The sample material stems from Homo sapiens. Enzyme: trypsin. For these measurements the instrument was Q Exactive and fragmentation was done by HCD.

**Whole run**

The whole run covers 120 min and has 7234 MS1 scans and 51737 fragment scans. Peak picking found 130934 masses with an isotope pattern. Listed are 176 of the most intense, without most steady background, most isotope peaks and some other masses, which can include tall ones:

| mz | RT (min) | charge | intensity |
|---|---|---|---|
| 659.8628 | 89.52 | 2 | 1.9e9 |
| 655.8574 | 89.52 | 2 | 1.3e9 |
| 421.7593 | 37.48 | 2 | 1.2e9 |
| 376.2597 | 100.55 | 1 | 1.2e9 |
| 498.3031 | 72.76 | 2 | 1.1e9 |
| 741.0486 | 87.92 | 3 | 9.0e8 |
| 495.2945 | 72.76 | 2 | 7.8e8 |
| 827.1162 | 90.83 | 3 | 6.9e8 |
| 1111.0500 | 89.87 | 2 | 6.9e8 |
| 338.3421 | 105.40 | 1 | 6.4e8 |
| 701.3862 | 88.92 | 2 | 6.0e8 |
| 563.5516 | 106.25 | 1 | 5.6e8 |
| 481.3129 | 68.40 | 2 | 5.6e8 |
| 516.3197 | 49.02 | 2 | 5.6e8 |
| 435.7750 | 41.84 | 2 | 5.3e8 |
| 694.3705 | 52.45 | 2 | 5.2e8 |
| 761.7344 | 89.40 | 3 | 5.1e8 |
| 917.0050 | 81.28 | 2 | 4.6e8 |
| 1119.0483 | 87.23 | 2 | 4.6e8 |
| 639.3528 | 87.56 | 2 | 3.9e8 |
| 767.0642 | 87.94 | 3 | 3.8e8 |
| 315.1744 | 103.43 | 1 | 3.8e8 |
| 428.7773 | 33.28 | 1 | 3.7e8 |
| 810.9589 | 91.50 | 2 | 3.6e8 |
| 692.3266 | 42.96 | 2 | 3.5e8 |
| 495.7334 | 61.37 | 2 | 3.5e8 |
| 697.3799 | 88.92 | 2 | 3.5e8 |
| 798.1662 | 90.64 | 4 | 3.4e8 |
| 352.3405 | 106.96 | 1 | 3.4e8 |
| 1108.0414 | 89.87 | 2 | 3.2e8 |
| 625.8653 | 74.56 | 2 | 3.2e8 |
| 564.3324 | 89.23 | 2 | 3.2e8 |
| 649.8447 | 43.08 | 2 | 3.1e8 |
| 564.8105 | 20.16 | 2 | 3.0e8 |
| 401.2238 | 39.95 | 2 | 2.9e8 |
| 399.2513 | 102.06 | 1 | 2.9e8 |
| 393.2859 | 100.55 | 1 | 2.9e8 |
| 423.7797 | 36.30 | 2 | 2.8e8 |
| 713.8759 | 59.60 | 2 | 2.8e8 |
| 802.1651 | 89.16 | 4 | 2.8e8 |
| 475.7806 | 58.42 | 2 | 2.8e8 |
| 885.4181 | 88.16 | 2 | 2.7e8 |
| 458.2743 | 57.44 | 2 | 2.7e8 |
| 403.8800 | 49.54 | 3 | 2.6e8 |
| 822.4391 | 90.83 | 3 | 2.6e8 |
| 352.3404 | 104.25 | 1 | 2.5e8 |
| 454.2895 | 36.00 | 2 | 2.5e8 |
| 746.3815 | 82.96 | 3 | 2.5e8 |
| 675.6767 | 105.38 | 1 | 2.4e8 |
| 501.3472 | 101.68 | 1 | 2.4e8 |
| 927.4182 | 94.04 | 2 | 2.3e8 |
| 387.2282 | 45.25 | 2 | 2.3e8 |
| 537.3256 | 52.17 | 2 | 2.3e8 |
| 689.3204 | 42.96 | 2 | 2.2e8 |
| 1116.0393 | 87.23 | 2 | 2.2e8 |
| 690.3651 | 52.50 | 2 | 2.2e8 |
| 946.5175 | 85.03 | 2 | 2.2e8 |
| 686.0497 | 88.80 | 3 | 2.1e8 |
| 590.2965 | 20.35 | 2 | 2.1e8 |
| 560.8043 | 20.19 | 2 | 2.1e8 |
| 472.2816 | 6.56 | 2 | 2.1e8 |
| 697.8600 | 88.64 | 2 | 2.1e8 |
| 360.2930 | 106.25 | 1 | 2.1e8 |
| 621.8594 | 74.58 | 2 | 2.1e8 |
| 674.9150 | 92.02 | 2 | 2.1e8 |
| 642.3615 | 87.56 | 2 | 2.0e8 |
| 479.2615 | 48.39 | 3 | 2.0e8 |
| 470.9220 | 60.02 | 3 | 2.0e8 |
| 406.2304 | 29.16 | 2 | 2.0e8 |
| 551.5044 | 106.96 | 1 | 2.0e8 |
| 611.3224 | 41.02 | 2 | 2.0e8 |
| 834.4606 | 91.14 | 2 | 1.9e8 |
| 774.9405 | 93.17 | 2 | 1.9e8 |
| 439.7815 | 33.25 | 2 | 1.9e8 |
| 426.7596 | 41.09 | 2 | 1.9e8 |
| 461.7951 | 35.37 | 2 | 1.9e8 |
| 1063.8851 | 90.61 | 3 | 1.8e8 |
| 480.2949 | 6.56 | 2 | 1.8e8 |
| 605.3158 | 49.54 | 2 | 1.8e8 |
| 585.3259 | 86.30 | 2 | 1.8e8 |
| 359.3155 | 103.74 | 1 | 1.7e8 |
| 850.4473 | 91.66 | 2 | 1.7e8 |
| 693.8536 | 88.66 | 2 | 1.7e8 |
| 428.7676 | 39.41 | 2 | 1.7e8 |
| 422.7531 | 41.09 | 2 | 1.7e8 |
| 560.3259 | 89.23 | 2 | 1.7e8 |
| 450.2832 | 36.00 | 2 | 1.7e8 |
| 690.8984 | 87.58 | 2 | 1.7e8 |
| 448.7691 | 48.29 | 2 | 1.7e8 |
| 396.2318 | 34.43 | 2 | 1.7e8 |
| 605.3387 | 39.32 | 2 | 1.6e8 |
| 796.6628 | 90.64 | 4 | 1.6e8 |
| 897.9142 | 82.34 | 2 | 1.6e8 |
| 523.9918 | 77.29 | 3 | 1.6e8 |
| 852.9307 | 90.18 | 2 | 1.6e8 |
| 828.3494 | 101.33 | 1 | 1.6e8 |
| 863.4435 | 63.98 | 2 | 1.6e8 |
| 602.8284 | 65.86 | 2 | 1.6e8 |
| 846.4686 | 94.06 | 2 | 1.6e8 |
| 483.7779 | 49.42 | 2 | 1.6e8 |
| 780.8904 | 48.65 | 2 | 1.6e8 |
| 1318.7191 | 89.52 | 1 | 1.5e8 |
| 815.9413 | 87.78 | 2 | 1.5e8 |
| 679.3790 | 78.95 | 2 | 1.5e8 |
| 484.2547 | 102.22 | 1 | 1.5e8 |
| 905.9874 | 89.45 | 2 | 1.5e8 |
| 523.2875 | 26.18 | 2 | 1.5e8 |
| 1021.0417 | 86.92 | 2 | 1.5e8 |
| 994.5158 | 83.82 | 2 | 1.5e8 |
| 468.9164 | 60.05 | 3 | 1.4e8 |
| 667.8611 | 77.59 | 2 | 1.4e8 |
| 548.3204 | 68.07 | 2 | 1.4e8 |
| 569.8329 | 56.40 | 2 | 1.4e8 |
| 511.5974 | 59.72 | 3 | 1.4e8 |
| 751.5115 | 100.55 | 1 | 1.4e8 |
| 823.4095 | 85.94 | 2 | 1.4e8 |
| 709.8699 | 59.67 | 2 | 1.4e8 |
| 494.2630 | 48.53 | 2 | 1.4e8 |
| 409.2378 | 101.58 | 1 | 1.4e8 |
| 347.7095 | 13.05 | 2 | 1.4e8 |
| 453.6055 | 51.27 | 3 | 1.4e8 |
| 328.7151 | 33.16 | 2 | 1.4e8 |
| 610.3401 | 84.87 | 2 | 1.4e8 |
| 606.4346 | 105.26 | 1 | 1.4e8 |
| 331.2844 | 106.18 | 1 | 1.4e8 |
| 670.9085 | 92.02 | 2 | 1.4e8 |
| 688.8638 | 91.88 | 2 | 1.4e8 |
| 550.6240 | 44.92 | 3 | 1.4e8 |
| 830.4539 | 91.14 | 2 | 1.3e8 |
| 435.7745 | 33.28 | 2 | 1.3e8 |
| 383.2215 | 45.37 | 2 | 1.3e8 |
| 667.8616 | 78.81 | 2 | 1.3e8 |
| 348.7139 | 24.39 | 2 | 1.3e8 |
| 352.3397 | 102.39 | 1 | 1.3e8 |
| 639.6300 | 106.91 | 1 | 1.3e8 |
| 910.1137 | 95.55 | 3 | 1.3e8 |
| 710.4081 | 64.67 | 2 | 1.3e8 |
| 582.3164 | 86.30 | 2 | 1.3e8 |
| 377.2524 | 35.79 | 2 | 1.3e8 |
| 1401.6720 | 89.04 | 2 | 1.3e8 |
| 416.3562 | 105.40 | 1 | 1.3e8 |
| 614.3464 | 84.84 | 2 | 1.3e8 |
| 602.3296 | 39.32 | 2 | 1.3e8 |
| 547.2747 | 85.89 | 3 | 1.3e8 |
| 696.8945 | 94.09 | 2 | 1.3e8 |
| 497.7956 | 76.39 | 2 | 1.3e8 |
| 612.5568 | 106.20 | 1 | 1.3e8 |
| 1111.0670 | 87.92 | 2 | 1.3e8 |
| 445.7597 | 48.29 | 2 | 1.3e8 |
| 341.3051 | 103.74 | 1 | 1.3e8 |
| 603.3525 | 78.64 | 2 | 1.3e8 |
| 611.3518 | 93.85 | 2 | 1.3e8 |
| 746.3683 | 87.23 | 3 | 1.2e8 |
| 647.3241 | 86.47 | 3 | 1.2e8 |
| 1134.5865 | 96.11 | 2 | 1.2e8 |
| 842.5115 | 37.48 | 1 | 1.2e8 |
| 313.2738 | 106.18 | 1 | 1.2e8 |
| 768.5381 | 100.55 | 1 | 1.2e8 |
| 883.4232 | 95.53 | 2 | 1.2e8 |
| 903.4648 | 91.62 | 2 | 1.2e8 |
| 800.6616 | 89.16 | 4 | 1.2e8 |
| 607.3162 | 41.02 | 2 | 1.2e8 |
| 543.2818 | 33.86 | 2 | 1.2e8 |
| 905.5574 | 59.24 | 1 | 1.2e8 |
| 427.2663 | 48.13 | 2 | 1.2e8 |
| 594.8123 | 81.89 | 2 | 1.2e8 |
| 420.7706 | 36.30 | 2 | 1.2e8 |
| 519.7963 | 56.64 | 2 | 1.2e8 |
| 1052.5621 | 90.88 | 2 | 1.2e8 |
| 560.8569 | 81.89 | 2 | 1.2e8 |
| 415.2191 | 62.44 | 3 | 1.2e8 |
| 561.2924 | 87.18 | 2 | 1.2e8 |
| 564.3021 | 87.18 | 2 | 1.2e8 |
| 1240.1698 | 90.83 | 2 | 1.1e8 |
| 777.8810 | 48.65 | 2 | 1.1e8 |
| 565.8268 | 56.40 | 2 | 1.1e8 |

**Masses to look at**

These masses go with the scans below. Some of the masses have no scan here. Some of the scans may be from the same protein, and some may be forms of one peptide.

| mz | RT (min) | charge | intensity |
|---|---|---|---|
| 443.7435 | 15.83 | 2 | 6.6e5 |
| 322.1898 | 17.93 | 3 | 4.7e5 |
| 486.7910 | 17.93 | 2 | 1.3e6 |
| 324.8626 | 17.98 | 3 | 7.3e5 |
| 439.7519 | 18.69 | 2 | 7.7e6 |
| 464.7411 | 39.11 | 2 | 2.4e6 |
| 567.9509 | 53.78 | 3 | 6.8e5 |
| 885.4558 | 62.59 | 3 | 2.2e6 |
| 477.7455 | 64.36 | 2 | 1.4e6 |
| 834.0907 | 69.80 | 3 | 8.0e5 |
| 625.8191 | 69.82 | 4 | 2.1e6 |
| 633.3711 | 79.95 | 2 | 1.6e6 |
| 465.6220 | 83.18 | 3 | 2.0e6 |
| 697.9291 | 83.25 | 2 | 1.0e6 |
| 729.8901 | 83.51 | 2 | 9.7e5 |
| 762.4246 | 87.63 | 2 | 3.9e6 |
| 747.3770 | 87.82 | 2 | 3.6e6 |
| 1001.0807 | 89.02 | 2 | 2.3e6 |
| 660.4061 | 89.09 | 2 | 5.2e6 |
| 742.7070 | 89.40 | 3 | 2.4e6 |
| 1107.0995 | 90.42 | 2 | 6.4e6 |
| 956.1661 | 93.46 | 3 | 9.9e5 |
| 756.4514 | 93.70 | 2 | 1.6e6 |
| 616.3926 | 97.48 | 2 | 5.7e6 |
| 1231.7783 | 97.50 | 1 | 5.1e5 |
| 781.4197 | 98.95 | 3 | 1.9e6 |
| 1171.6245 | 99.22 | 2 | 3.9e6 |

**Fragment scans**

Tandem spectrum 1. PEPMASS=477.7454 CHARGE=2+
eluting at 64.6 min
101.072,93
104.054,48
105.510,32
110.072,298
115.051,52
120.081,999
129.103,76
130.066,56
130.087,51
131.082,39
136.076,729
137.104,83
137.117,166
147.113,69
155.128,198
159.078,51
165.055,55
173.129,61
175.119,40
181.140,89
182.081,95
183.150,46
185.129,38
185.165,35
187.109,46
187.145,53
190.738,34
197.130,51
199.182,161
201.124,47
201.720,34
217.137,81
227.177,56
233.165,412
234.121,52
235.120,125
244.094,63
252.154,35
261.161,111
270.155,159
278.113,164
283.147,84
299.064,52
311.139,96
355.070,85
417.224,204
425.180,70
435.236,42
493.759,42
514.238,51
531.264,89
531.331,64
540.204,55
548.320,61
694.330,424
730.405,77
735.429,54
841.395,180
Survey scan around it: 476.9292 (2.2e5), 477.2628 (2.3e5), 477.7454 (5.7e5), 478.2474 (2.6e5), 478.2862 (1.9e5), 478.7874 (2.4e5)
Fragment annotation:
155.128 → y1 +K(+8)
270.155 → y2 +D
417.224 → y3 +F
531.264 → y4 +N
694.330 → y5 +Y
841.395 → y6 +F
261.161 → b2 +LF
137.117 → y1-H2O
514.238 → y4-NH3
233.165 → a2
278.113 → int YN
283.147 → int FY-CO
311.139 → int FY
120.081 → imm F
136.076 → imm Y
Assignment: LFYNFDK(+8), probability 0.99
From: DNA mismatch repair protein Msh6 (MSH6, P52701)

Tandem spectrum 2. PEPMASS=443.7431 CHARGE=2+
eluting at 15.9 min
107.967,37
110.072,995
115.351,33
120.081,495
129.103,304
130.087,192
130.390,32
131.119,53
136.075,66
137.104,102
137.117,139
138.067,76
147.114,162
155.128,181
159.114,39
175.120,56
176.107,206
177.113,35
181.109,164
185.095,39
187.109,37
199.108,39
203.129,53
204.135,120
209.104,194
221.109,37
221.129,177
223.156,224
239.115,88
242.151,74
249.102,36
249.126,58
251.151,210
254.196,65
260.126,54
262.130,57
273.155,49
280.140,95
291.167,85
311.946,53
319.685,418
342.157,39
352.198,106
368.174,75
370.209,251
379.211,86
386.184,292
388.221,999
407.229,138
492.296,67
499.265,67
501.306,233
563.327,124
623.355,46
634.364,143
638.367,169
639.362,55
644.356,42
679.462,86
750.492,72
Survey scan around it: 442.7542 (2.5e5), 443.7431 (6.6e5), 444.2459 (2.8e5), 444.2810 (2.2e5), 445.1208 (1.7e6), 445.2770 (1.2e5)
Fragment annotation:
147.114 → y1 +K
204.135 → y2 +G
291.167 → y3 +S
388.221 → y4 +P
501.306 → y5 +I
638.367 → y6 +H
319.685 → y6^2
370.209 → y7^2 +T
249.126 → b2 +FT
386.184 → b3 +H
499.265 → b4 +I
129.103 → y1-H2O
130.087 → y1-NH3
187.109 → y2-NH3
273.155 → y3-H2O
242.151 → y5-H2O^2
368.174 → b3-H2O
221.129 → a2
185.095 → int PS
223.156 → int HI-CO
239.115 → int TH
251.151 → int HI
352.198 → int THI
110.072 → imm H
120.081 → imm F
Assignment: FTHIPSGK, probability 0.99
From: N-acetylgalactosaminyltransferase 7 (GALNT7, Q86SF2)

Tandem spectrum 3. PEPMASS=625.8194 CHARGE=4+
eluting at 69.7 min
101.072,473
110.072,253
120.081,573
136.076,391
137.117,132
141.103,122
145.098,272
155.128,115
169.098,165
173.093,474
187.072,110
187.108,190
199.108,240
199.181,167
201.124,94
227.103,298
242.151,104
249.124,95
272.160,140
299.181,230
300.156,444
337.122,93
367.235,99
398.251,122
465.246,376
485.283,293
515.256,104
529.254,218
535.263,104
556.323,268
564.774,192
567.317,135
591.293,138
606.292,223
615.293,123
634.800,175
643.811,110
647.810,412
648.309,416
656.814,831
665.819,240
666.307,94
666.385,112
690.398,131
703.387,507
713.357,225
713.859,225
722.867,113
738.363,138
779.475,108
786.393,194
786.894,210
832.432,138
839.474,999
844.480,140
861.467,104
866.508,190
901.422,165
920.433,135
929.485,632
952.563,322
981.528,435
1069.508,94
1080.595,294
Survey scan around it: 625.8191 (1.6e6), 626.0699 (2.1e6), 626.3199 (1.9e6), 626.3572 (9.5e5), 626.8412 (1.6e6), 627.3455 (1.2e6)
Fragment annotation:
155.128 → y1 +K(+8)
299.181 → y3 +GS
398.251 → y4 +V
485.283 → y5 +S
556.323 → y6 +A
703.387 → y7 +F
832.432 → y8 +E
929.485 → y9 +P
465.246 → y9^2
920.433 → b8
529.254 → b9^2 +H
564.774 → b10^2 +A
615.293 → b11^2 +T
665.819 → b12^2 +T
786.393 → b14^2 +IQ
137.117 → y1-H2O
606.292 → b11-H2O^2
656.814 → b12-H2O^2
713.357 → b13-H2O^2
187.108 → a2
145.098 → int AT-CO
173.093 → int AT
199.108 → int PE-CO
227.103 → int PE
242.151 → int IQ
101.072 → imm Q
110.072 → imm H
120.081 → imm F
713.859 → b13-H2O^2 iso1
786.894 → b14^2 iso1
Assignment: DVFHNHGIHATTIQPEFASVGSK(+8), probability 0.99
From: Proton-coupled zinc antiporter SLC30A1 (SLC30A1, Q9Y6M5)

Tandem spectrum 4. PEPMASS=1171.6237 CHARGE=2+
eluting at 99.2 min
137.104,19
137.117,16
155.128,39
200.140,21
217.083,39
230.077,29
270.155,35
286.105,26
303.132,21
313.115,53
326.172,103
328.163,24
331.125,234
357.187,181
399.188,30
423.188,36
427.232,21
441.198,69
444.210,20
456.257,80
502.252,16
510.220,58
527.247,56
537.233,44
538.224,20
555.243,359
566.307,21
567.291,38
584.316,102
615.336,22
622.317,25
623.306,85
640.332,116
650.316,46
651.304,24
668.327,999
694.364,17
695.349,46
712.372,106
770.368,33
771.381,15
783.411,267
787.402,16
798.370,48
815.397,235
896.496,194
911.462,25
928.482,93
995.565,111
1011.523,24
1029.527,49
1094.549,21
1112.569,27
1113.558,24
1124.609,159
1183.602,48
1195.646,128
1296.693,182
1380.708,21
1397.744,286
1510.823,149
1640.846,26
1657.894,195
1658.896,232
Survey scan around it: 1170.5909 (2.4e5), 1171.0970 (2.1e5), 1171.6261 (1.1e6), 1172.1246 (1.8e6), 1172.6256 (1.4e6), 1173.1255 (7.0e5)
Fragment annotation:
155.128 → y1 +K(+8)
270.155 → y2 +D
357.187 → y3 +S
456.257 → y4 +V
584.316 → y5 +Q
712.372 → y6 +Q
783.411 → y7 +A
896.496 → y8 +I
995.565 → y9 +V
1124.609 → y10 +E
1195.646 → y11 +A
1296.693 → y12 +T
1397.744 → y13 +T
1510.823 → y14 +L
1657.894 → y15 +F
137.117 → y1-H2O
566.307 → y5-H2O
567.291 → y5-NH3
694.364 → y6-H2O
695.349 → y6-NH3
640.332 → y12-NH3^2
1380.708 → y13-NH3
326.172 → b3-NH3
441.198 → b4-NH3
555.243 → b5-NH3
668.327 → b6-NH3
815.397 → b7-NH3
928.482 → b8-NH3
1029.527 → b9-NH3
217.083 → int TD
230.077 → int DN
313.115 → int TDN-H2O
328.163 → int AQQ
331.125 → int TDN
427.232 → int AQQV
444.210 → int ITDN
1658.896 → y15 iso1
Assignment: QITDNIFLTTAEVIAQQVSDK(+8), probability 0.99
From: NADP-dependent malic enzyme (ME1, P48163)

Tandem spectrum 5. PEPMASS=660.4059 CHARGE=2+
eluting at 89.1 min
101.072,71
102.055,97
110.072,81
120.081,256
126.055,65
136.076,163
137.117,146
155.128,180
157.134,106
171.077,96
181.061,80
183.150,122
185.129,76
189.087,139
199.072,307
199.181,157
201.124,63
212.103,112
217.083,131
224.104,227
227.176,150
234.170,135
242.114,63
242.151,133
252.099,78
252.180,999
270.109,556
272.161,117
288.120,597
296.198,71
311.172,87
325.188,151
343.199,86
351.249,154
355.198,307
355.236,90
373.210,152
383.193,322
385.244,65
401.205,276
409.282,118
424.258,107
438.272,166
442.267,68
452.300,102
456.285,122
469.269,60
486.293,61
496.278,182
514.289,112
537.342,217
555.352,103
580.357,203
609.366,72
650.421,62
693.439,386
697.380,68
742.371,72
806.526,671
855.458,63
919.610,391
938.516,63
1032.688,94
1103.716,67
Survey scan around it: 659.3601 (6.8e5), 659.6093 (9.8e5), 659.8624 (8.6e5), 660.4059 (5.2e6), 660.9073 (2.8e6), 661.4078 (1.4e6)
Fragment annotation:
155.128 → y1 +K(+8)
252.180 → y2 +P
351.249 → y3 +V
452.300 → y4 +T
580.357 → y5 +Q
693.439 → y6 +L
806.526 → y7 +L
919.610 → y8 +I
1032.688 → y9 +L
217.083 → b2 +ES
288.120 → b3 +A
401.205 → b4 +L
514.289 → b5 +I
137.117 → y1-H2O
234.170 → y2-H2O
199.072 → b2-H2O
270.109 → b3-H2O
383.193 → b4-H2O
496.278 → b5-H2O
609.366 → b6-H2O
102.055 → a1
189.087 → a2
373.210 → a4
486.293 → a5
157.134 → int AL-CO
185.129 → int AL
199.181 → int LI-CO
201.124 → int TV
227.176 → int LI
242.151 → int LQ
272.161 → int SAL
325.188 → int LQT-H2O
343.199 → int LQT
355.236 → int LLQ
385.244 → int SALI
442.267 → int LQTV
456.285 → int LLQT
101.072 → imm Q
Assignment: ESALILLQTVPK(+8), probability 0.99
From: Proton-coupled zinc antiporter SLC30A1 (SLC30A1, Q9Y6M5)

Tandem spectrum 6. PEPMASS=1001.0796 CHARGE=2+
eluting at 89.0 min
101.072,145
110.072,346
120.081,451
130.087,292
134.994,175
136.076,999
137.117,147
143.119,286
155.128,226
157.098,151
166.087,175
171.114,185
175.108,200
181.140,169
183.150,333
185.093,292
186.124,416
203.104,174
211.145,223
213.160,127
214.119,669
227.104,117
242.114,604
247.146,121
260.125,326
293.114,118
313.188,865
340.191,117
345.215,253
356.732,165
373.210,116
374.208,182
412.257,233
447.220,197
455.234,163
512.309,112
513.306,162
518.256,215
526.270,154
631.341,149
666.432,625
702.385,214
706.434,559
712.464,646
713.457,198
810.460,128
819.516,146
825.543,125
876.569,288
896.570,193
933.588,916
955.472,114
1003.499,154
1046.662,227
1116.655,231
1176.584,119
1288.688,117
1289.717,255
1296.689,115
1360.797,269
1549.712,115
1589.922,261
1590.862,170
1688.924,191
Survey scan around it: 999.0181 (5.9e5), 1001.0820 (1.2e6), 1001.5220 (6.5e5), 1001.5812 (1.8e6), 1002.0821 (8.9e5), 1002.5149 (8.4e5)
Fragment annotation:
155.128 → y1 +K(+8)
666.432 → y6
876.569 → y8 +PL
933.588 → y9 +G
1046.662 → y10 +I
1360.797 → y13 +ADQ
214.119 → b2 +NV
313.188 → b3 +V
412.257 → b4 +V
513.306 → b5 +T
137.117 → y1-H2O
186.124 → a2
512.309 → int PSTLI
101.072 → imm Q
Assignment: NVVVTQADQIGPLPSTLIK(+8), probability 0.99
From: Thioredoxin domain-containing protein 15 (TXNDC15, Q96J42)

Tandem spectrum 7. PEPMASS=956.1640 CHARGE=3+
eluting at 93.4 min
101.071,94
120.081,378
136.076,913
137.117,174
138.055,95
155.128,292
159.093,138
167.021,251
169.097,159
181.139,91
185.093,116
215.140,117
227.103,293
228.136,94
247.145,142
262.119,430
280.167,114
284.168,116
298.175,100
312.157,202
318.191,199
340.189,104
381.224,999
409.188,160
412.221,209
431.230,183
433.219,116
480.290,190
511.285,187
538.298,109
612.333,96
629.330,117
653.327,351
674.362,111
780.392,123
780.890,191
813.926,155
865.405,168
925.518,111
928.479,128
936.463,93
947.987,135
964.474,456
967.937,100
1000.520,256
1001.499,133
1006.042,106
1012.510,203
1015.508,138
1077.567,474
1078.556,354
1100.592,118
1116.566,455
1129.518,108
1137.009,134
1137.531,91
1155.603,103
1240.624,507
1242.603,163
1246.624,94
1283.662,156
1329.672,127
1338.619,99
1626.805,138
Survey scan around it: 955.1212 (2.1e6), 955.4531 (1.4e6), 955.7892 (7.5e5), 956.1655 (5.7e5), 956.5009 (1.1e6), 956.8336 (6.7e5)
Fragment annotation:
155.128 → y1 +K(+8)
284.168 → y2 +E
381.224 → y3 +P
480.290 → y4 +V
928.479 → y8
1015.508 → y9 +S
1116.566 → y10 +T
1329.672 → y12 +NV
813.926 → y15^2 +PSL
538.298 → b5
653.327 → b6 +D
865.405 → b8 +PD
964.474 → b9 +V
1077.567 → b10 +L
1240.624 → b11 +Y
137.117 → y1-H2O
1283.662 → b24-NH3^2
185.093 → int PS
227.103 → int PE
228.136 → int LN
280.167 → int PSL-H2O
298.175 → int PSL
312.157 → int PDV
412.221 → int PSLN
511.285 → int PSLNV
612.333 → int PSLNVT
120.081 → imm F
136.076 → imm Y
Assignment: SLSHIDPDVLYPSLNVTSFDSVVPEK(+8), probability 0.99
From: Alpha-1,3/1,6-mannosyltransferase ALG2 (ALG2, Q9H553)

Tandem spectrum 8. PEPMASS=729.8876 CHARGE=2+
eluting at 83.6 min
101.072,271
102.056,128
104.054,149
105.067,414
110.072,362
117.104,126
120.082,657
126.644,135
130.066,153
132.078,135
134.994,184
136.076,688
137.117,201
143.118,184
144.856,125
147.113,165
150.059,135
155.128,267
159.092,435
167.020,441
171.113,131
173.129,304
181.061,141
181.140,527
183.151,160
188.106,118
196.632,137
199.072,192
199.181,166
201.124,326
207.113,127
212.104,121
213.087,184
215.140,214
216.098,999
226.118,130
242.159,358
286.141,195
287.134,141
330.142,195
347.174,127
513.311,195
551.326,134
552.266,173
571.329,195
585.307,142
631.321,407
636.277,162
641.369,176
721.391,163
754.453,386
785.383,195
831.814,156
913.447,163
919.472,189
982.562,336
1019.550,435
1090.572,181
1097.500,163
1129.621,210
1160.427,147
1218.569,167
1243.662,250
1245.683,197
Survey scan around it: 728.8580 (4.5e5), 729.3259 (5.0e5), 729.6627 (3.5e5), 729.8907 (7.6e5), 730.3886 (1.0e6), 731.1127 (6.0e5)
Fragment annotation:
155.128 → y1 +K(+8)
242.159 → y2 +S
513.311 → y5 +SAI
641.369 → y6 +Q
754.453 → y7 +L
982.562 → y9 +DI
1129.621 → y10 +F
1243.662 → y11 +N
216.098 → b2 +SQ
330.142 → b3 +N
137.117 → y1-H2O
199.072 → b2-NH3
188.106 → a2
287.134 → int QSA
101.072 → imm Q
120.082 → imm F
Assignment: SQNFDILQSAISK(+8), probability 0.99
From: Testis-expressed protein 10 (TEX10, Q9NXF1)

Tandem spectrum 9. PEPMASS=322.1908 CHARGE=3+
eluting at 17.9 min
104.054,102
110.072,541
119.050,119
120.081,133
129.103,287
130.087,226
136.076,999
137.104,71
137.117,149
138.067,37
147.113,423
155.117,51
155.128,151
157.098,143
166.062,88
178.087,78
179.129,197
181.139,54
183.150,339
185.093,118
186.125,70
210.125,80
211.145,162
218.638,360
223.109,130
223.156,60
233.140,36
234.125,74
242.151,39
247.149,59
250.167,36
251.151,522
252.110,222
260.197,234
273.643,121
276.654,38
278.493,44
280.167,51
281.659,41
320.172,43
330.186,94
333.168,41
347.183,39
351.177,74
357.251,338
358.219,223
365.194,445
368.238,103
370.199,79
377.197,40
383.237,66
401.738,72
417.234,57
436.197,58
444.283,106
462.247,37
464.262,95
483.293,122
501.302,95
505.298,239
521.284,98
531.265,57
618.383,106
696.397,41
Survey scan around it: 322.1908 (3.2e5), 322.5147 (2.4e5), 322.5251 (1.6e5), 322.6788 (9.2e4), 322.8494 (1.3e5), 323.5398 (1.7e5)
Fragment annotation:
147.113 → y1 +K
260.197 → y2 +L
357.251 → y3 +P
179.129 → y3^2
444.283 → y4 +S
501.302 → y5 +G
251.151 → b2 +IH
365.194 → b3 +N
464.262 → b4 +V
521.284 → b5 +G
129.103 → y1-H2O
130.087 → y1-NH3
483.293 → y5-H2O
242.151 → y5-H2O^2
417.234 → y8-H2O^2
233.140 → b2-H2O
347.183 → b3-H2O
223.156 → a2
351.177 → int HNV
110.072 → imm H
Assignment: IHNVGSPLK, probability 0.99
From: DNA mismatch repair protein Msh6 (MSH6, P52701)

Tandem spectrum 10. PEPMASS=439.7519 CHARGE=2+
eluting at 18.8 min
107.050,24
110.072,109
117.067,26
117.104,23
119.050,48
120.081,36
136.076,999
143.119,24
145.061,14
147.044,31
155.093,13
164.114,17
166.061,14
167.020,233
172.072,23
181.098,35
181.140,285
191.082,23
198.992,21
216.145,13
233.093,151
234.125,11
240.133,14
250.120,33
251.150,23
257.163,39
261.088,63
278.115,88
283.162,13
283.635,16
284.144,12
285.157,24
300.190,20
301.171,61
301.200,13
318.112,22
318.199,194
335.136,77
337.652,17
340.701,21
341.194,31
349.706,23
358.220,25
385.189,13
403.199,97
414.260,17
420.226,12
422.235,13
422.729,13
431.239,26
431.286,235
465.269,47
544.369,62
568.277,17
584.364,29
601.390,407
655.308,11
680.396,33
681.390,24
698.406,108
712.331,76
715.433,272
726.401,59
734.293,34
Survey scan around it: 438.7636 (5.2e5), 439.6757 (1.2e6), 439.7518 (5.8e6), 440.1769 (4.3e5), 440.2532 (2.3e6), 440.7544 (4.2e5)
Fragment annotation:
181.140 → y1 +R(+6)
318.199 → y2 +H
431.286 → y3 +I
544.369 → y4 +L
601.390 → y5 +G
301.200 → y5^2
715.433 → y6 +N
358.220 → y6^2
278.115 → b2 +YN
335.136 → b3 +G
164.114 → y1-NH3
300.190 → y2-H2O
301.171 → y2-NH3
414.260 → y3-NH3
584.364 → y5-NH3
698.406 → y6-NH3
349.706 → y6-NH3^2
261.088 → b2-NH3
318.112 → b3-NH3
250.120 → a2
431.239 → prec-NH3^2
172.072 → int NG
251.150 → int IH
285.157 → int NGL
110.072 → imm H
136.076 → imm Y
Assignment: YNGLIHR(+6), probability 0.99
From: Large ribosomal subunit protein eL28 (RPL28, P46779)

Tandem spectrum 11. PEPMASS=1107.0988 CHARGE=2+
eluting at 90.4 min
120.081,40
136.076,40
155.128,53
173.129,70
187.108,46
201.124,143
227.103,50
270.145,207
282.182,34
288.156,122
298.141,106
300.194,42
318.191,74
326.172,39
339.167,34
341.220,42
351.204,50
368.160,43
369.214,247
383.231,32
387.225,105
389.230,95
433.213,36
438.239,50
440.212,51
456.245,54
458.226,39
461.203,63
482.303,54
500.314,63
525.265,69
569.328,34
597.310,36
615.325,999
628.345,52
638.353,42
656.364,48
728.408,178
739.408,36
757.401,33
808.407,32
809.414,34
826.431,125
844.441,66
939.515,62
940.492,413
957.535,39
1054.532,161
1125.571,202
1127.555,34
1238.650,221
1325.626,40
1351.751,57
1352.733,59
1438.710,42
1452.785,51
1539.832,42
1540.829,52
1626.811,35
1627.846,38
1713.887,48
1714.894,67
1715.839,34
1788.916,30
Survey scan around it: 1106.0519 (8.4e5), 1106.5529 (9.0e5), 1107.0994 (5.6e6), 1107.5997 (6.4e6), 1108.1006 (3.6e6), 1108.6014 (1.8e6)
Fragment annotation:
155.128 → y1 +K(+8)
318.191 → y2 +Y
389.230 → y3 +A
615.325 → y5 +PE
728.408 → y6 +I
940.492 → y8 +PD
1054.532 → y9 +N
1125.571 → y10 +A
1238.650 → y11 +I
1351.751 → y12 +I
1452.785 → y13 +T
1539.832 → y14 +S
1713.887 → y16 +SS
201.124 → b2 +SL
288.156 → b3 +S
387.225 → b4 +V
500.314 → b5 +L
597.310 → y5-H2O
270.145 → b3-H2O
369.214 → b4-H2O
482.303 → b5-H2O
569.328 → b6-H2O
656.364 → b7-H2O
844.441 → b9-H2O
957.535 → b10-H2O
173.129 → a2
187.108 → int SV
227.103 → int PE
282.182 → int LSV-H2O
298.141 → int PEA
300.194 → int LSV
326.172 → int PDI
461.203 → int PEAY
136.076 → imm Y
1540.829 → y14 iso1
1714.894 → y16 iso1
Assignment: SLSVLSSSTIIANPDIPEAYK(+8), probability 0.99
From: Replication protein A 70 kDa DNA-binding subunit (RPA1, P27694)

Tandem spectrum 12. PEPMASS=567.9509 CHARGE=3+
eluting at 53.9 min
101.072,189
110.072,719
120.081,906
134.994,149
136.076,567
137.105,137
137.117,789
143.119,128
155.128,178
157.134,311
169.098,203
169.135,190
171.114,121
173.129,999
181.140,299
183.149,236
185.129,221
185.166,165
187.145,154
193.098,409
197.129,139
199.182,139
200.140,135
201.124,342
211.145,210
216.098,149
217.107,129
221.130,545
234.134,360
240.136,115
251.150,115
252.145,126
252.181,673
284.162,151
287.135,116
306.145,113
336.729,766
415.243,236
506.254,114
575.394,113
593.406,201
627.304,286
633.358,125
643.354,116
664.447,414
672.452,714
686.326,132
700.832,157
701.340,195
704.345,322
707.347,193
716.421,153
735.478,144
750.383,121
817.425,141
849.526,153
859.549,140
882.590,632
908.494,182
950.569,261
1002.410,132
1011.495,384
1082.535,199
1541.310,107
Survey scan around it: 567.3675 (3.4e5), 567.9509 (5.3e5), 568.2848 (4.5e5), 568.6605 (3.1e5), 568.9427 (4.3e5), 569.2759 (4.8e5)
Fragment annotation:
155.128 → y1 +K(+8)
252.181 → y2 +P
415.243 → y3 +Y
643.354 → y5 +LD
1011.495 → y9
1082.535 → y10 +A
627.304 → y12^2 +GN
700.832 → y13^2 +F
201.124 → b2 +LS
506.254 → b5 +TFG
137.117 → y1-H2O
284.162 → b3-H2O
173.129 → a2
216.098 → int AGS
306.145 → int TFG
110.072 → imm H
120.081 → imm F
136.076 → imm Y
701.340 → y13^2 iso1
Assignment: LSTFGNAGSSHLDYPK(+8), probability 0.99
From: Cell cycle checkpoint protein RAD1 (RAD1, O60671)

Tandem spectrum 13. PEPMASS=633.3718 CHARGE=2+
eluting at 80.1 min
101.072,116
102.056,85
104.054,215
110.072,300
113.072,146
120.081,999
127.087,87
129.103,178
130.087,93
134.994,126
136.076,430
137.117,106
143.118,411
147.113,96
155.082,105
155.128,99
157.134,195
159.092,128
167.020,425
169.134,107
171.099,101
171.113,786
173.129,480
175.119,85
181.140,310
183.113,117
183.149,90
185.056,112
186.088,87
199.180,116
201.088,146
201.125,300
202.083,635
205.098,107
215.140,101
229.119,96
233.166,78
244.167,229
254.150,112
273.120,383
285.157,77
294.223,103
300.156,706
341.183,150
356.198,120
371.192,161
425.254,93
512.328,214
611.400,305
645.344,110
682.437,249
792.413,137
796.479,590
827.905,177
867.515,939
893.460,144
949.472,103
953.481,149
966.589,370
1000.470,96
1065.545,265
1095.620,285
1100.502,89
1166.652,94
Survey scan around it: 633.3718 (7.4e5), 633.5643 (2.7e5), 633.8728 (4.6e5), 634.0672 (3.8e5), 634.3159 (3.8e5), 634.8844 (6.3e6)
Fragment annotation:
181.140 → y1 +R(+6)
294.223 → y2 +I
512.328 → y4 +AF
611.400 → y5 +V
682.437 → y6 +A
796.479 → y7 +N
867.515 → y8 +A
966.589 → y9 +V
1095.620 → y10 +E
1166.652 → y11 +A
171.113 → b2 +VA
300.156 → b3 +E
143.118 → a2
186.088 → int AN
201.088 → int AE
201.125 → int EV-CO
229.119 → int EV
285.157 → int VAN
371.192 → int AEVA
102.056 → imm E
120.081 → imm F
Assignment: VAEVANAVAFIR(+6), probability 0.99
From: ATP-binding cassette sub-family B member 10, mitochondrial (ABCB10, Q9NRK6)

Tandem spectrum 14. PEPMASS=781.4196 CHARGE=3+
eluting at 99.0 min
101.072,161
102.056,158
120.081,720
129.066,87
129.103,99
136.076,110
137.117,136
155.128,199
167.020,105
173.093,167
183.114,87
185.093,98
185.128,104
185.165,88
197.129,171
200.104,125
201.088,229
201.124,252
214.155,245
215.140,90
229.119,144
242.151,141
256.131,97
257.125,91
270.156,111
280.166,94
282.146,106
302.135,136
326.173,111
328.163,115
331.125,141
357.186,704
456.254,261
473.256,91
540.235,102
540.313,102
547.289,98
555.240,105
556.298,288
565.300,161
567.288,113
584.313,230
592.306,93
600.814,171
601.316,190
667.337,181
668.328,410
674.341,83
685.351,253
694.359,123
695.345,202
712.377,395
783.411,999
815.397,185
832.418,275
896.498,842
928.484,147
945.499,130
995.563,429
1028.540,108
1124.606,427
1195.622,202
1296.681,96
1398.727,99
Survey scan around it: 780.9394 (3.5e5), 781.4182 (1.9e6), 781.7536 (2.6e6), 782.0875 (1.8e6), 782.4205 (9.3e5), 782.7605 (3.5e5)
Same neutral mass as scan 4, at another charge and at about the same time. The peaks in common include that scan's y5, y6, y7, y8, y9, y10, y11 and y12.
Fragment annotation:
155.128 → y1 +K(+8)
270.156 → y2 +D
357.186 → y3 +S
456.254 → y4 +V
584.313 → y5 +Q
712.377 → y6 +Q
783.411 → y7 +A
896.498 → y8 +I
995.563 → y9 +V
1124.606 → y10 +E
1195.622 → y11 +A
1296.681 → y12 +T
242.151 → b2 +QI
685.351 → b6
832.418 → b7 +F
945.499 → b8 +L
137.117 → y1-H2O
567.288 → y5-NH3
694.359 → y6-H2O
695.345 → y6-NH3
326.173 → b3-NH3
555.240 → b5-NH3
667.337 → b6-H2O
668.328 → b6-NH3
815.397 → b7-NH3
928.484 → b8-NH3
1028.540 → b9-H2O
101.072 → a1
214.155 → a2
173.093 → int TA
185.128 → int IA
197.129 → int IT-H2O
200.104 → int AQ
201.088 → int AE
201.124 → int EV-CO
215.140 → int IT
229.119 → int EV
257.125 → int QQ
302.135 → int TAE
328.163 → int AQQ
331.125 → int TDN
102.056 → imm E
120.081 → imm F
Assignment: QITDNIFLTTAEVIAQQVSDK(+8), probability 0.99
From: NADP-dependent malic enzyme (ME1, P48163)

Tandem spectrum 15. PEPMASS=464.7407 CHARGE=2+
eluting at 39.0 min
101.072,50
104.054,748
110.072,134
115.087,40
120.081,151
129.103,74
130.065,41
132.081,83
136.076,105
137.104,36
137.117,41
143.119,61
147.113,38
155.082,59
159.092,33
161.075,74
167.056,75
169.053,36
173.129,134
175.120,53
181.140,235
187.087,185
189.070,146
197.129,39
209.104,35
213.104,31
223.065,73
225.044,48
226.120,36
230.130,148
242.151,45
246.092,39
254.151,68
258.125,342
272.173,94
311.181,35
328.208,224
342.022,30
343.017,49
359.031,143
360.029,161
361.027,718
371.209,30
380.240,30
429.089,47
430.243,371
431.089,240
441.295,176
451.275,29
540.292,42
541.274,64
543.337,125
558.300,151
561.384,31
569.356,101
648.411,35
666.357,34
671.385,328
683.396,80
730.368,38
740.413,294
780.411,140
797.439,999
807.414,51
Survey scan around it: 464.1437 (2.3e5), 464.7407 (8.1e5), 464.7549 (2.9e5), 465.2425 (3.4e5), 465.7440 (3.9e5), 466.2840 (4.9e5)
Fragment annotation:
181.140 → y1 +R(+6)
328.208 → y2 +F
441.295 → y3 +L
569.356 → y4 +Q
683.396 → y5 +N
740.413 → y6 +G
797.439 → y7 +G
189.070 → b2 +MG
246.092 → b3 +G
311.181 → y2-NH3
780.411 → y7-NH3
161.075 → a2
242.151 → int QL
101.072 → imm Q
104.054 → imm M
120.081 → imm F
Assignment: MGGNQLFR(+6), probability 0.90
From: N-acetylgalactosaminyltransferase 7 (GALNT7, Q86SF2)

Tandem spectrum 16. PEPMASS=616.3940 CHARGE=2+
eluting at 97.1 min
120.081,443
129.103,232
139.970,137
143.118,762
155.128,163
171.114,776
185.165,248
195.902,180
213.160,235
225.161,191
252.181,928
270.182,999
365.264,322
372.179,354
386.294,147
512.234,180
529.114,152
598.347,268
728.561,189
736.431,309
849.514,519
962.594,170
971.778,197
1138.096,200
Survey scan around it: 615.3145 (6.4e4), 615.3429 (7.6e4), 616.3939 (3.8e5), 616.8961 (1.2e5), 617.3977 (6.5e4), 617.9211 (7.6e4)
Fragment annotation:
155.128 → y1 +K(+8)
252.181 → y2 +P
365.264 → y3 +L
736.431 → y6 +EEL
849.514 → y7 +L
962.594 → y8 +L
171.114 → b2 +GI
270.182 → b3 +V
143.118 → a2
185.165 → int IV-CO
213.160 → int IV
372.179 → int LEE
Assignment: GIVLLEELLPK(+8), probability 0.99
From: Mitochondrial fission 1 protein (FIS1, Q9Y3D6)

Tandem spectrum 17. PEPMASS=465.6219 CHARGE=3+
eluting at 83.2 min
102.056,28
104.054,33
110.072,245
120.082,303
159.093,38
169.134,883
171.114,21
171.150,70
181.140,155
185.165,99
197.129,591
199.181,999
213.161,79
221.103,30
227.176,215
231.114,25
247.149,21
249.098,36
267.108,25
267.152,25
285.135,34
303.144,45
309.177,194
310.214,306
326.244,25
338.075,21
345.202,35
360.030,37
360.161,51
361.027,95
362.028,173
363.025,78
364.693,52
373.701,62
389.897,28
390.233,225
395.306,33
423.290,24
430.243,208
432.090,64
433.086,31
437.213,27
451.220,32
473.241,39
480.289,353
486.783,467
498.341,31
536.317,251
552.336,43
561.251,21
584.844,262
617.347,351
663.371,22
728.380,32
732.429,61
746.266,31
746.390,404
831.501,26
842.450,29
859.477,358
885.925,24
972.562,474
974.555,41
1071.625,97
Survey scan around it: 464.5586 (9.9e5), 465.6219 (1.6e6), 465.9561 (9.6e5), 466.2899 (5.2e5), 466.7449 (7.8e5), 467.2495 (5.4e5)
Fragment annotation:
181.140 → y1 +R(+6)
480.289 → y4 +GLE
617.347 → y5 +H
309.177 → y5^2
746.390 → y6 +E
373.701 → y6^2
859.477 → y7 +L
430.243 → y7^2
972.562 → y8 +L
486.783 → y8^2
1071.625 → y9 +V
536.317 → y9^2
584.844 → y10^2 +P
390.233 → y10^3
227.176 → b2 +II
728.380 → y6-H2O
364.693 → y6-H2O^2
842.450 → y7-NH3
199.181 → a2
169.134 → int PV-CO
171.114 → int GL
185.165 → int VL-CO
197.129 → int PV
213.161 → int VL
249.098 → int EH-H2O
267.108 → int EH
310.214 → int IPV
326.244 → int VLL
437.213 → int LEHG
102.056 → imm E
110.072 → imm H
Assignment: IIPVLLEHGLER(+6), probability 0.99
From: DNA ligase 1 (LIG1, P18858)

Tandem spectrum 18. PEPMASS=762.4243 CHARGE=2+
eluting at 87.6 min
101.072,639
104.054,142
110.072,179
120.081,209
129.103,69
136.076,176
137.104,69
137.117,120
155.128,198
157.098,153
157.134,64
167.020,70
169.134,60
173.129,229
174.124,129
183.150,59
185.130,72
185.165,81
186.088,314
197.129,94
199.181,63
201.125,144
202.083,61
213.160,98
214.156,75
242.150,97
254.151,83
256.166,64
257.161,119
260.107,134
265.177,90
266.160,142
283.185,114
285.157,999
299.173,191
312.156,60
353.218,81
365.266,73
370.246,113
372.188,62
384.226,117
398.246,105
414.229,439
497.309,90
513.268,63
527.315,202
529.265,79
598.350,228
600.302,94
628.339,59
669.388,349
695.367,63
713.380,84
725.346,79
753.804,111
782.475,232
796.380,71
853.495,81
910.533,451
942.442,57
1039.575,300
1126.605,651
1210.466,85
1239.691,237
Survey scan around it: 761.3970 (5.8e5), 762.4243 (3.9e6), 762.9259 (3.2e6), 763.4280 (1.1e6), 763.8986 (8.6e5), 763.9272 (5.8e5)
Fragment annotation:
155.128 → y1 +K(+8)
283.185 → y2 +Q
414.229 → y3 +M
527.315 → y4 +I
598.350 → y5 +A
669.388 → y6 +A
782.475 → y7 +I
910.533 → y9 +GA
1039.575 → y10 +E
1126.605 → y11 +S
1239.691 → y12 +L
157.098 → b2 +VG
285.157 → b3 +Q
398.246 → b4 +L
137.117 → y1-H2O
265.177 → y2-H2O
266.160 → y2-NH3
725.346 → b8-NH3
129.103 → a2
257.161 → a3
370.246 → a4
157.134 → int AI-CO
173.129 → int LS-CO
185.130 → int AI
186.088 → int GQ
201.125 → int LS
214.156 → int QL-CO
242.150 → int QL
256.166 → int AIA
260.107 → int MQ
299.173 → int GQL
101.072 → imm Q
104.054 → imm M
Assignment: VGQLSEGAIAAIMQK(+8), probability 0.99
From: Replication protein A 70 kDa DNA-binding subunit (RPA1, P27694)

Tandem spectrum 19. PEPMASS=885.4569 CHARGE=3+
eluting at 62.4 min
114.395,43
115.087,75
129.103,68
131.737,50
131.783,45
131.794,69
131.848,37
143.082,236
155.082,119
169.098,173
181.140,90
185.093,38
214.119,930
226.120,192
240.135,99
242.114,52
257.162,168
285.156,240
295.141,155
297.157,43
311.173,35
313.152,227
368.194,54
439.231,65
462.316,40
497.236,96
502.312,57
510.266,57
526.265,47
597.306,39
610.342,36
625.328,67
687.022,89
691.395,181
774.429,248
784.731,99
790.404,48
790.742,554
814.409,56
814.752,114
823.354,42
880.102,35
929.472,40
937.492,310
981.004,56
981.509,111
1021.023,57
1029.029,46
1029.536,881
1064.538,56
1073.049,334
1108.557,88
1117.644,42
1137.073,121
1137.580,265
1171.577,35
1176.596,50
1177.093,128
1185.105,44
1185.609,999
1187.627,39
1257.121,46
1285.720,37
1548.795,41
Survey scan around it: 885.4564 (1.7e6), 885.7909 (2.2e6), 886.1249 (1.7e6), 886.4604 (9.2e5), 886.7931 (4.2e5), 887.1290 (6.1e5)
Fragment annotation:
181.140 → y1 +R(+6)
462.316 → y4 +PLA
502.312 → y10^2
610.342 → y12^2 +SE
774.429 → y15^2 +AAW
937.492 → y19^2
981.004 → y20^2 +S
1029.536 → y21^2 +P
1073.049 → y22^2 +S
1108.557 → y23^2 +A
1137.073 → y24^2 +G
1185.609 → y25^2 +P
143.082 → b2 +AA
214.119 → b3 +A
285.156 → b4 +A
439.231 → b6 +PG
510.266 → b7 +A
597.306 → b8 +S
1021.023 → y21-NH3^2
1064.538 → y22-NH3^2
1176.596 → y25-H2O^2
1177.093 → y25-NH3^2
115.087 → a2
257.162 → a4
155.082 → int PG
169.098 → int AP
185.093 → int SP
226.120 → int APG
240.135 → int AAP
242.114 → int SPG
297.157 → int AAPG
311.173 → int AAAP
313.152 → int PGAS
497.236 → int PGASPS
981.509 → y20^2 iso1
1137.580 → y24^2 iso1
Assignment: AAAAPGASPSPGGDAAWSEAGPGPR(+6)PLAR(+6), probability 0.99
From: DNA mismatch repair protein Msh6 (MSH6, P52701)

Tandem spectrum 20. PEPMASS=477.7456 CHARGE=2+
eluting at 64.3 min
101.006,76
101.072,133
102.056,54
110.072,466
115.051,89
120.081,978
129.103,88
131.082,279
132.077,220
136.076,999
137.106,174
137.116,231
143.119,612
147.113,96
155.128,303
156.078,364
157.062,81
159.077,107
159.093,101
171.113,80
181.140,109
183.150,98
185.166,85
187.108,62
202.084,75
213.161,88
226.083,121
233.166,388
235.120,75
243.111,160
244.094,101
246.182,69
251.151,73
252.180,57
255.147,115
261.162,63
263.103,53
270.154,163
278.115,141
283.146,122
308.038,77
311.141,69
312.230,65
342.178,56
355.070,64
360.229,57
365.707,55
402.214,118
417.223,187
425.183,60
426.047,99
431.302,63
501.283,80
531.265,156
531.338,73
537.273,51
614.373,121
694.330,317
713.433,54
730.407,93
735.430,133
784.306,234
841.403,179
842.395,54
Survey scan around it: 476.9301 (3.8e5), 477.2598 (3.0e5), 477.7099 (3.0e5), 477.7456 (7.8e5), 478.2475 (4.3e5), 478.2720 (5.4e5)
Same precursor as scan 1 and at about the same time. The peaks in common include that scan's b2, y1, y2, y3, y4, y5 and y6.
Fragment annotation:
155.128 → y1 +K(+8)
270.154 → y2 +D
417.223 → y3 +F
531.265 → y4 +N
694.330 → y5 +Y
841.403 → y6 +F
261.162 → b2 +LF
137.116 → y1-H2O
233.166 → a2
425.183 → int FYN
120.081 → imm F
136.076 → imm Y
Assignment: LFYNFDK(+8), probability 0.99
From: DNA mismatch repair protein Msh6 (MSH6, P52701)

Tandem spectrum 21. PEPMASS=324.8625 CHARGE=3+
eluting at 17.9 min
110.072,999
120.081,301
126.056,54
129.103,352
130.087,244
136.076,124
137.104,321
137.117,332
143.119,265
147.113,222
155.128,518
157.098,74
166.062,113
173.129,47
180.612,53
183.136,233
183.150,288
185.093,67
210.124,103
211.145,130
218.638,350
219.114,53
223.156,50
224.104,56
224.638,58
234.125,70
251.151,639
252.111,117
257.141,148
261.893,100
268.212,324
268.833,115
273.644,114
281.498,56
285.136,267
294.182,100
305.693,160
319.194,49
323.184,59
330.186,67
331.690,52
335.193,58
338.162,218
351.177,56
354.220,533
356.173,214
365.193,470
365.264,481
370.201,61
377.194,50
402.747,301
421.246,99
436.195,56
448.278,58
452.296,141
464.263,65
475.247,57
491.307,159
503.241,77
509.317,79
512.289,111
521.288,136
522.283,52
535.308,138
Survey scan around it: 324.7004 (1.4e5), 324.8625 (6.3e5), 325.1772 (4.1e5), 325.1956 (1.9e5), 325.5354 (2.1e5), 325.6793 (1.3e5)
Against scan 9, this peptide measures about 8.02 Da heavier. Shared peaks include that scan's b2, b3, b4 and b5. Shifted by that mass, divided by the ion's charge: scan 9's y1 to 155.128, y2 to 268.212, y3 to 365.264, y3^2 to 183.136, y4 to 452.296.
Fragment annotation:
155.128 → y1 +K(+8)
268.212 → y2 +L
365.264 → y3 +P
183.136 → y3^2
452.296 → y4 +S
509.317 → y5 +G
251.151 → b2 +IH
365.193 → b3 +N
464.263 → b4 +V
521.288 → b5 +G
137.117 → y1-H2O
491.307 → y5-H2O
421.246 → y8-H2O^2
223.156 → a2
351.177 → int HNV
110.072 → imm H
Assignment: IHNVGSPLK(+8), probability 0.99
From: DNA mismatch repair protein Msh6 (MSH6, P52701)

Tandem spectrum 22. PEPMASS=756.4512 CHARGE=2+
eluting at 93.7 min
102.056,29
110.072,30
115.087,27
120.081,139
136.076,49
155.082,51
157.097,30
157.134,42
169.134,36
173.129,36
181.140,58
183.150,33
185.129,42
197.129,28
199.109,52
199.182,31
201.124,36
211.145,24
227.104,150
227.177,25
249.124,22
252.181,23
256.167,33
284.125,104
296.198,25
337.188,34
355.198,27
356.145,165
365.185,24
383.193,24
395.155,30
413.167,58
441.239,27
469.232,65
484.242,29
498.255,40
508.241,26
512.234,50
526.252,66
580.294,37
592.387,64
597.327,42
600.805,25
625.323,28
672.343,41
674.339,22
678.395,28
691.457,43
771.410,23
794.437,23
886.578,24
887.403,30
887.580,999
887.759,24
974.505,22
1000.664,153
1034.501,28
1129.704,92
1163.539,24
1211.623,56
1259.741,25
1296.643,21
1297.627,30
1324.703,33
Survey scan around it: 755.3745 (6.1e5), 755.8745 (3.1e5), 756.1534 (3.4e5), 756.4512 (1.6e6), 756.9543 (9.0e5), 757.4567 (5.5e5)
Fragment annotation:
181.140 → y1 +R(+6)
592.387 → y5
691.457 → y6 +V
887.580 → y8 +PV
1000.664 → y9 +L
1129.704 → y10 +E
157.097 → b2 +VG
383.193 → b4 +PE
512.234 → b5 +E
625.323 → b6 +L
365.185 → b4-H2O
355.198 → a4
484.242 → a5
597.327 → a6
155.082 → int GP
169.134 → int PV-CO
183.150 → int LP-CO
197.129 → int PV
199.109 → int PE-CO
199.182 → int LL-CO
211.145 → int LP
227.104 → int PE
227.177 → int LL
256.167 → int VVG
284.125 → int GPE
296.198 → int PVV
356.145 → int PEE
413.167 → int GPEE
469.232 → int PEEL
102.056 → imm E
Assignment: VGPEELPVVGQLLR(+6), probability 0.99
From: Testis-expressed protein 10 (TEX10, Q9NXF1)

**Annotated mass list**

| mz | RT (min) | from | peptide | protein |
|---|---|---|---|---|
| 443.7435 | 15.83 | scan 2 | FTHIPSGK | GALNT7 |
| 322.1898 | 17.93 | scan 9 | IHNVGSPLK | MSH6 |
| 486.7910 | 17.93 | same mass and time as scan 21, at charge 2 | IHNVGSPLK(+8) | MSH6 |
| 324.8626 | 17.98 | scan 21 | IHNVGSPLK(+8) | MSH6 |
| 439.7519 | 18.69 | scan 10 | YNGLIHR(+6) | RPL28 |
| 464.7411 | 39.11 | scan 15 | MGGNQLFR(+6) | GALNT7 |
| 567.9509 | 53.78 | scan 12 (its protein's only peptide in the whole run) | LSTFGNAGSSHLDYPK(+8) | RAD1 (rests on one peptide) |
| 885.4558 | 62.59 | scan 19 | AAAAPGASPSPGGDAAWSEAGPGPR(+6)PLAR(+6) | MSH6 |
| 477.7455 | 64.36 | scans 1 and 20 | LFYNFDK(+8) | MSH6 |
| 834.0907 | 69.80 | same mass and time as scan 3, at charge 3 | DVFHNHGIHATTIQPEFASVGSK(+8) | SLC30A1 |
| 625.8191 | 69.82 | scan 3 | DVFHNHGIHATTIQPEFASVGSK(+8) | SLC30A1 |
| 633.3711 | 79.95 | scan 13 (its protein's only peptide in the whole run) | VAEVANAVAFIR(+6) | ABCB10 (rests on one peptide) |
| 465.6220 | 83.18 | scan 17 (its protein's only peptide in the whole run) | IIPVLLEHGLER(+6) | LIG1 (rests on one peptide) |
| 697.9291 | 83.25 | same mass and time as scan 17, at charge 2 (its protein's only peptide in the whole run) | IIPVLLEHGLER(+6) | LIG1 (rests on one peptide) |
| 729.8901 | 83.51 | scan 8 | SQNFDILQSAISK(+8) | TEX10 |
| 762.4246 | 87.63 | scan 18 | VGQLSEGAIAAIMQK(+8) | RPA1 |
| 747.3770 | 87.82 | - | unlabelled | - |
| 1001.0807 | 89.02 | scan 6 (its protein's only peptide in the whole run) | NVVVTQADQIGPLPSTLIK(+8) | TXNDC15 (rests on one peptide) |
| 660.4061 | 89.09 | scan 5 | ESALILLQTVPK(+8) | SLC30A1 |
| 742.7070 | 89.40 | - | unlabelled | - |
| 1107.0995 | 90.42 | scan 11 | SLSVLSSSTIIANPDIPEAYK(+8) | RPA1 |
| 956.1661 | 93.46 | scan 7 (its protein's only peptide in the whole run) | SLSHIDPDVLYPSLNVTSFDSVVPEK(+8) | ALG2 (rests on one peptide) |
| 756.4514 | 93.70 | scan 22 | VGPEELPVVGQLLR(+6) | TEX10 |
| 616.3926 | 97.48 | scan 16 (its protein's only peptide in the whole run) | GIVLLEELLPK(+8) | FIS1 (rests on one peptide) |
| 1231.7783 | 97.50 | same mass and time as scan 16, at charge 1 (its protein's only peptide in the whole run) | GIVLLEELLPK(+8) | FIS1 (rests on one peptide) |
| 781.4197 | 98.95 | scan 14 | QITDNIFLTTAEVIAQQVSDK(+8) | ME1 |
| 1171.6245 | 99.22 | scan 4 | QITDNIFLTTAEVIAQQVSDK(+8) | ME1 |

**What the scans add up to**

- Scans 1, 9, 19, 20 and 21: 3 peptides of DNA mismatch repair protein Msh6 (MSH6, P52701). These scans cover residues 34-62, 825-833 and 1036-1042 of its 1360 residues.
- Scans 2 and 15: 2 peptides of N-acetylgalactosaminyltransferase 7 (GALNT7, Q86SF2). These scans cover residues 565-572 and 617-624 of its 657 residues.
- Scans 3 and 5: 2 peptides of Proton-coupled zinc antiporter SLC30A1 (SLC30A1, Q9Y6M5). These scans cover residues 338-349 and 405-427 of its 507 residues.
- Scans 8 and 22: 2 peptides of Testis-expressed protein 10 (TEX10, Q9NXF1). These scans cover residues 747-759 and 852-865 of its 929 residues.
- Scans 11 and 18: 2 peptides of Replication protein A 70 kDa DNA-binding subunit (RPA1, P27694). These scans cover residues 2-16 and 390-410 of its 616 residues.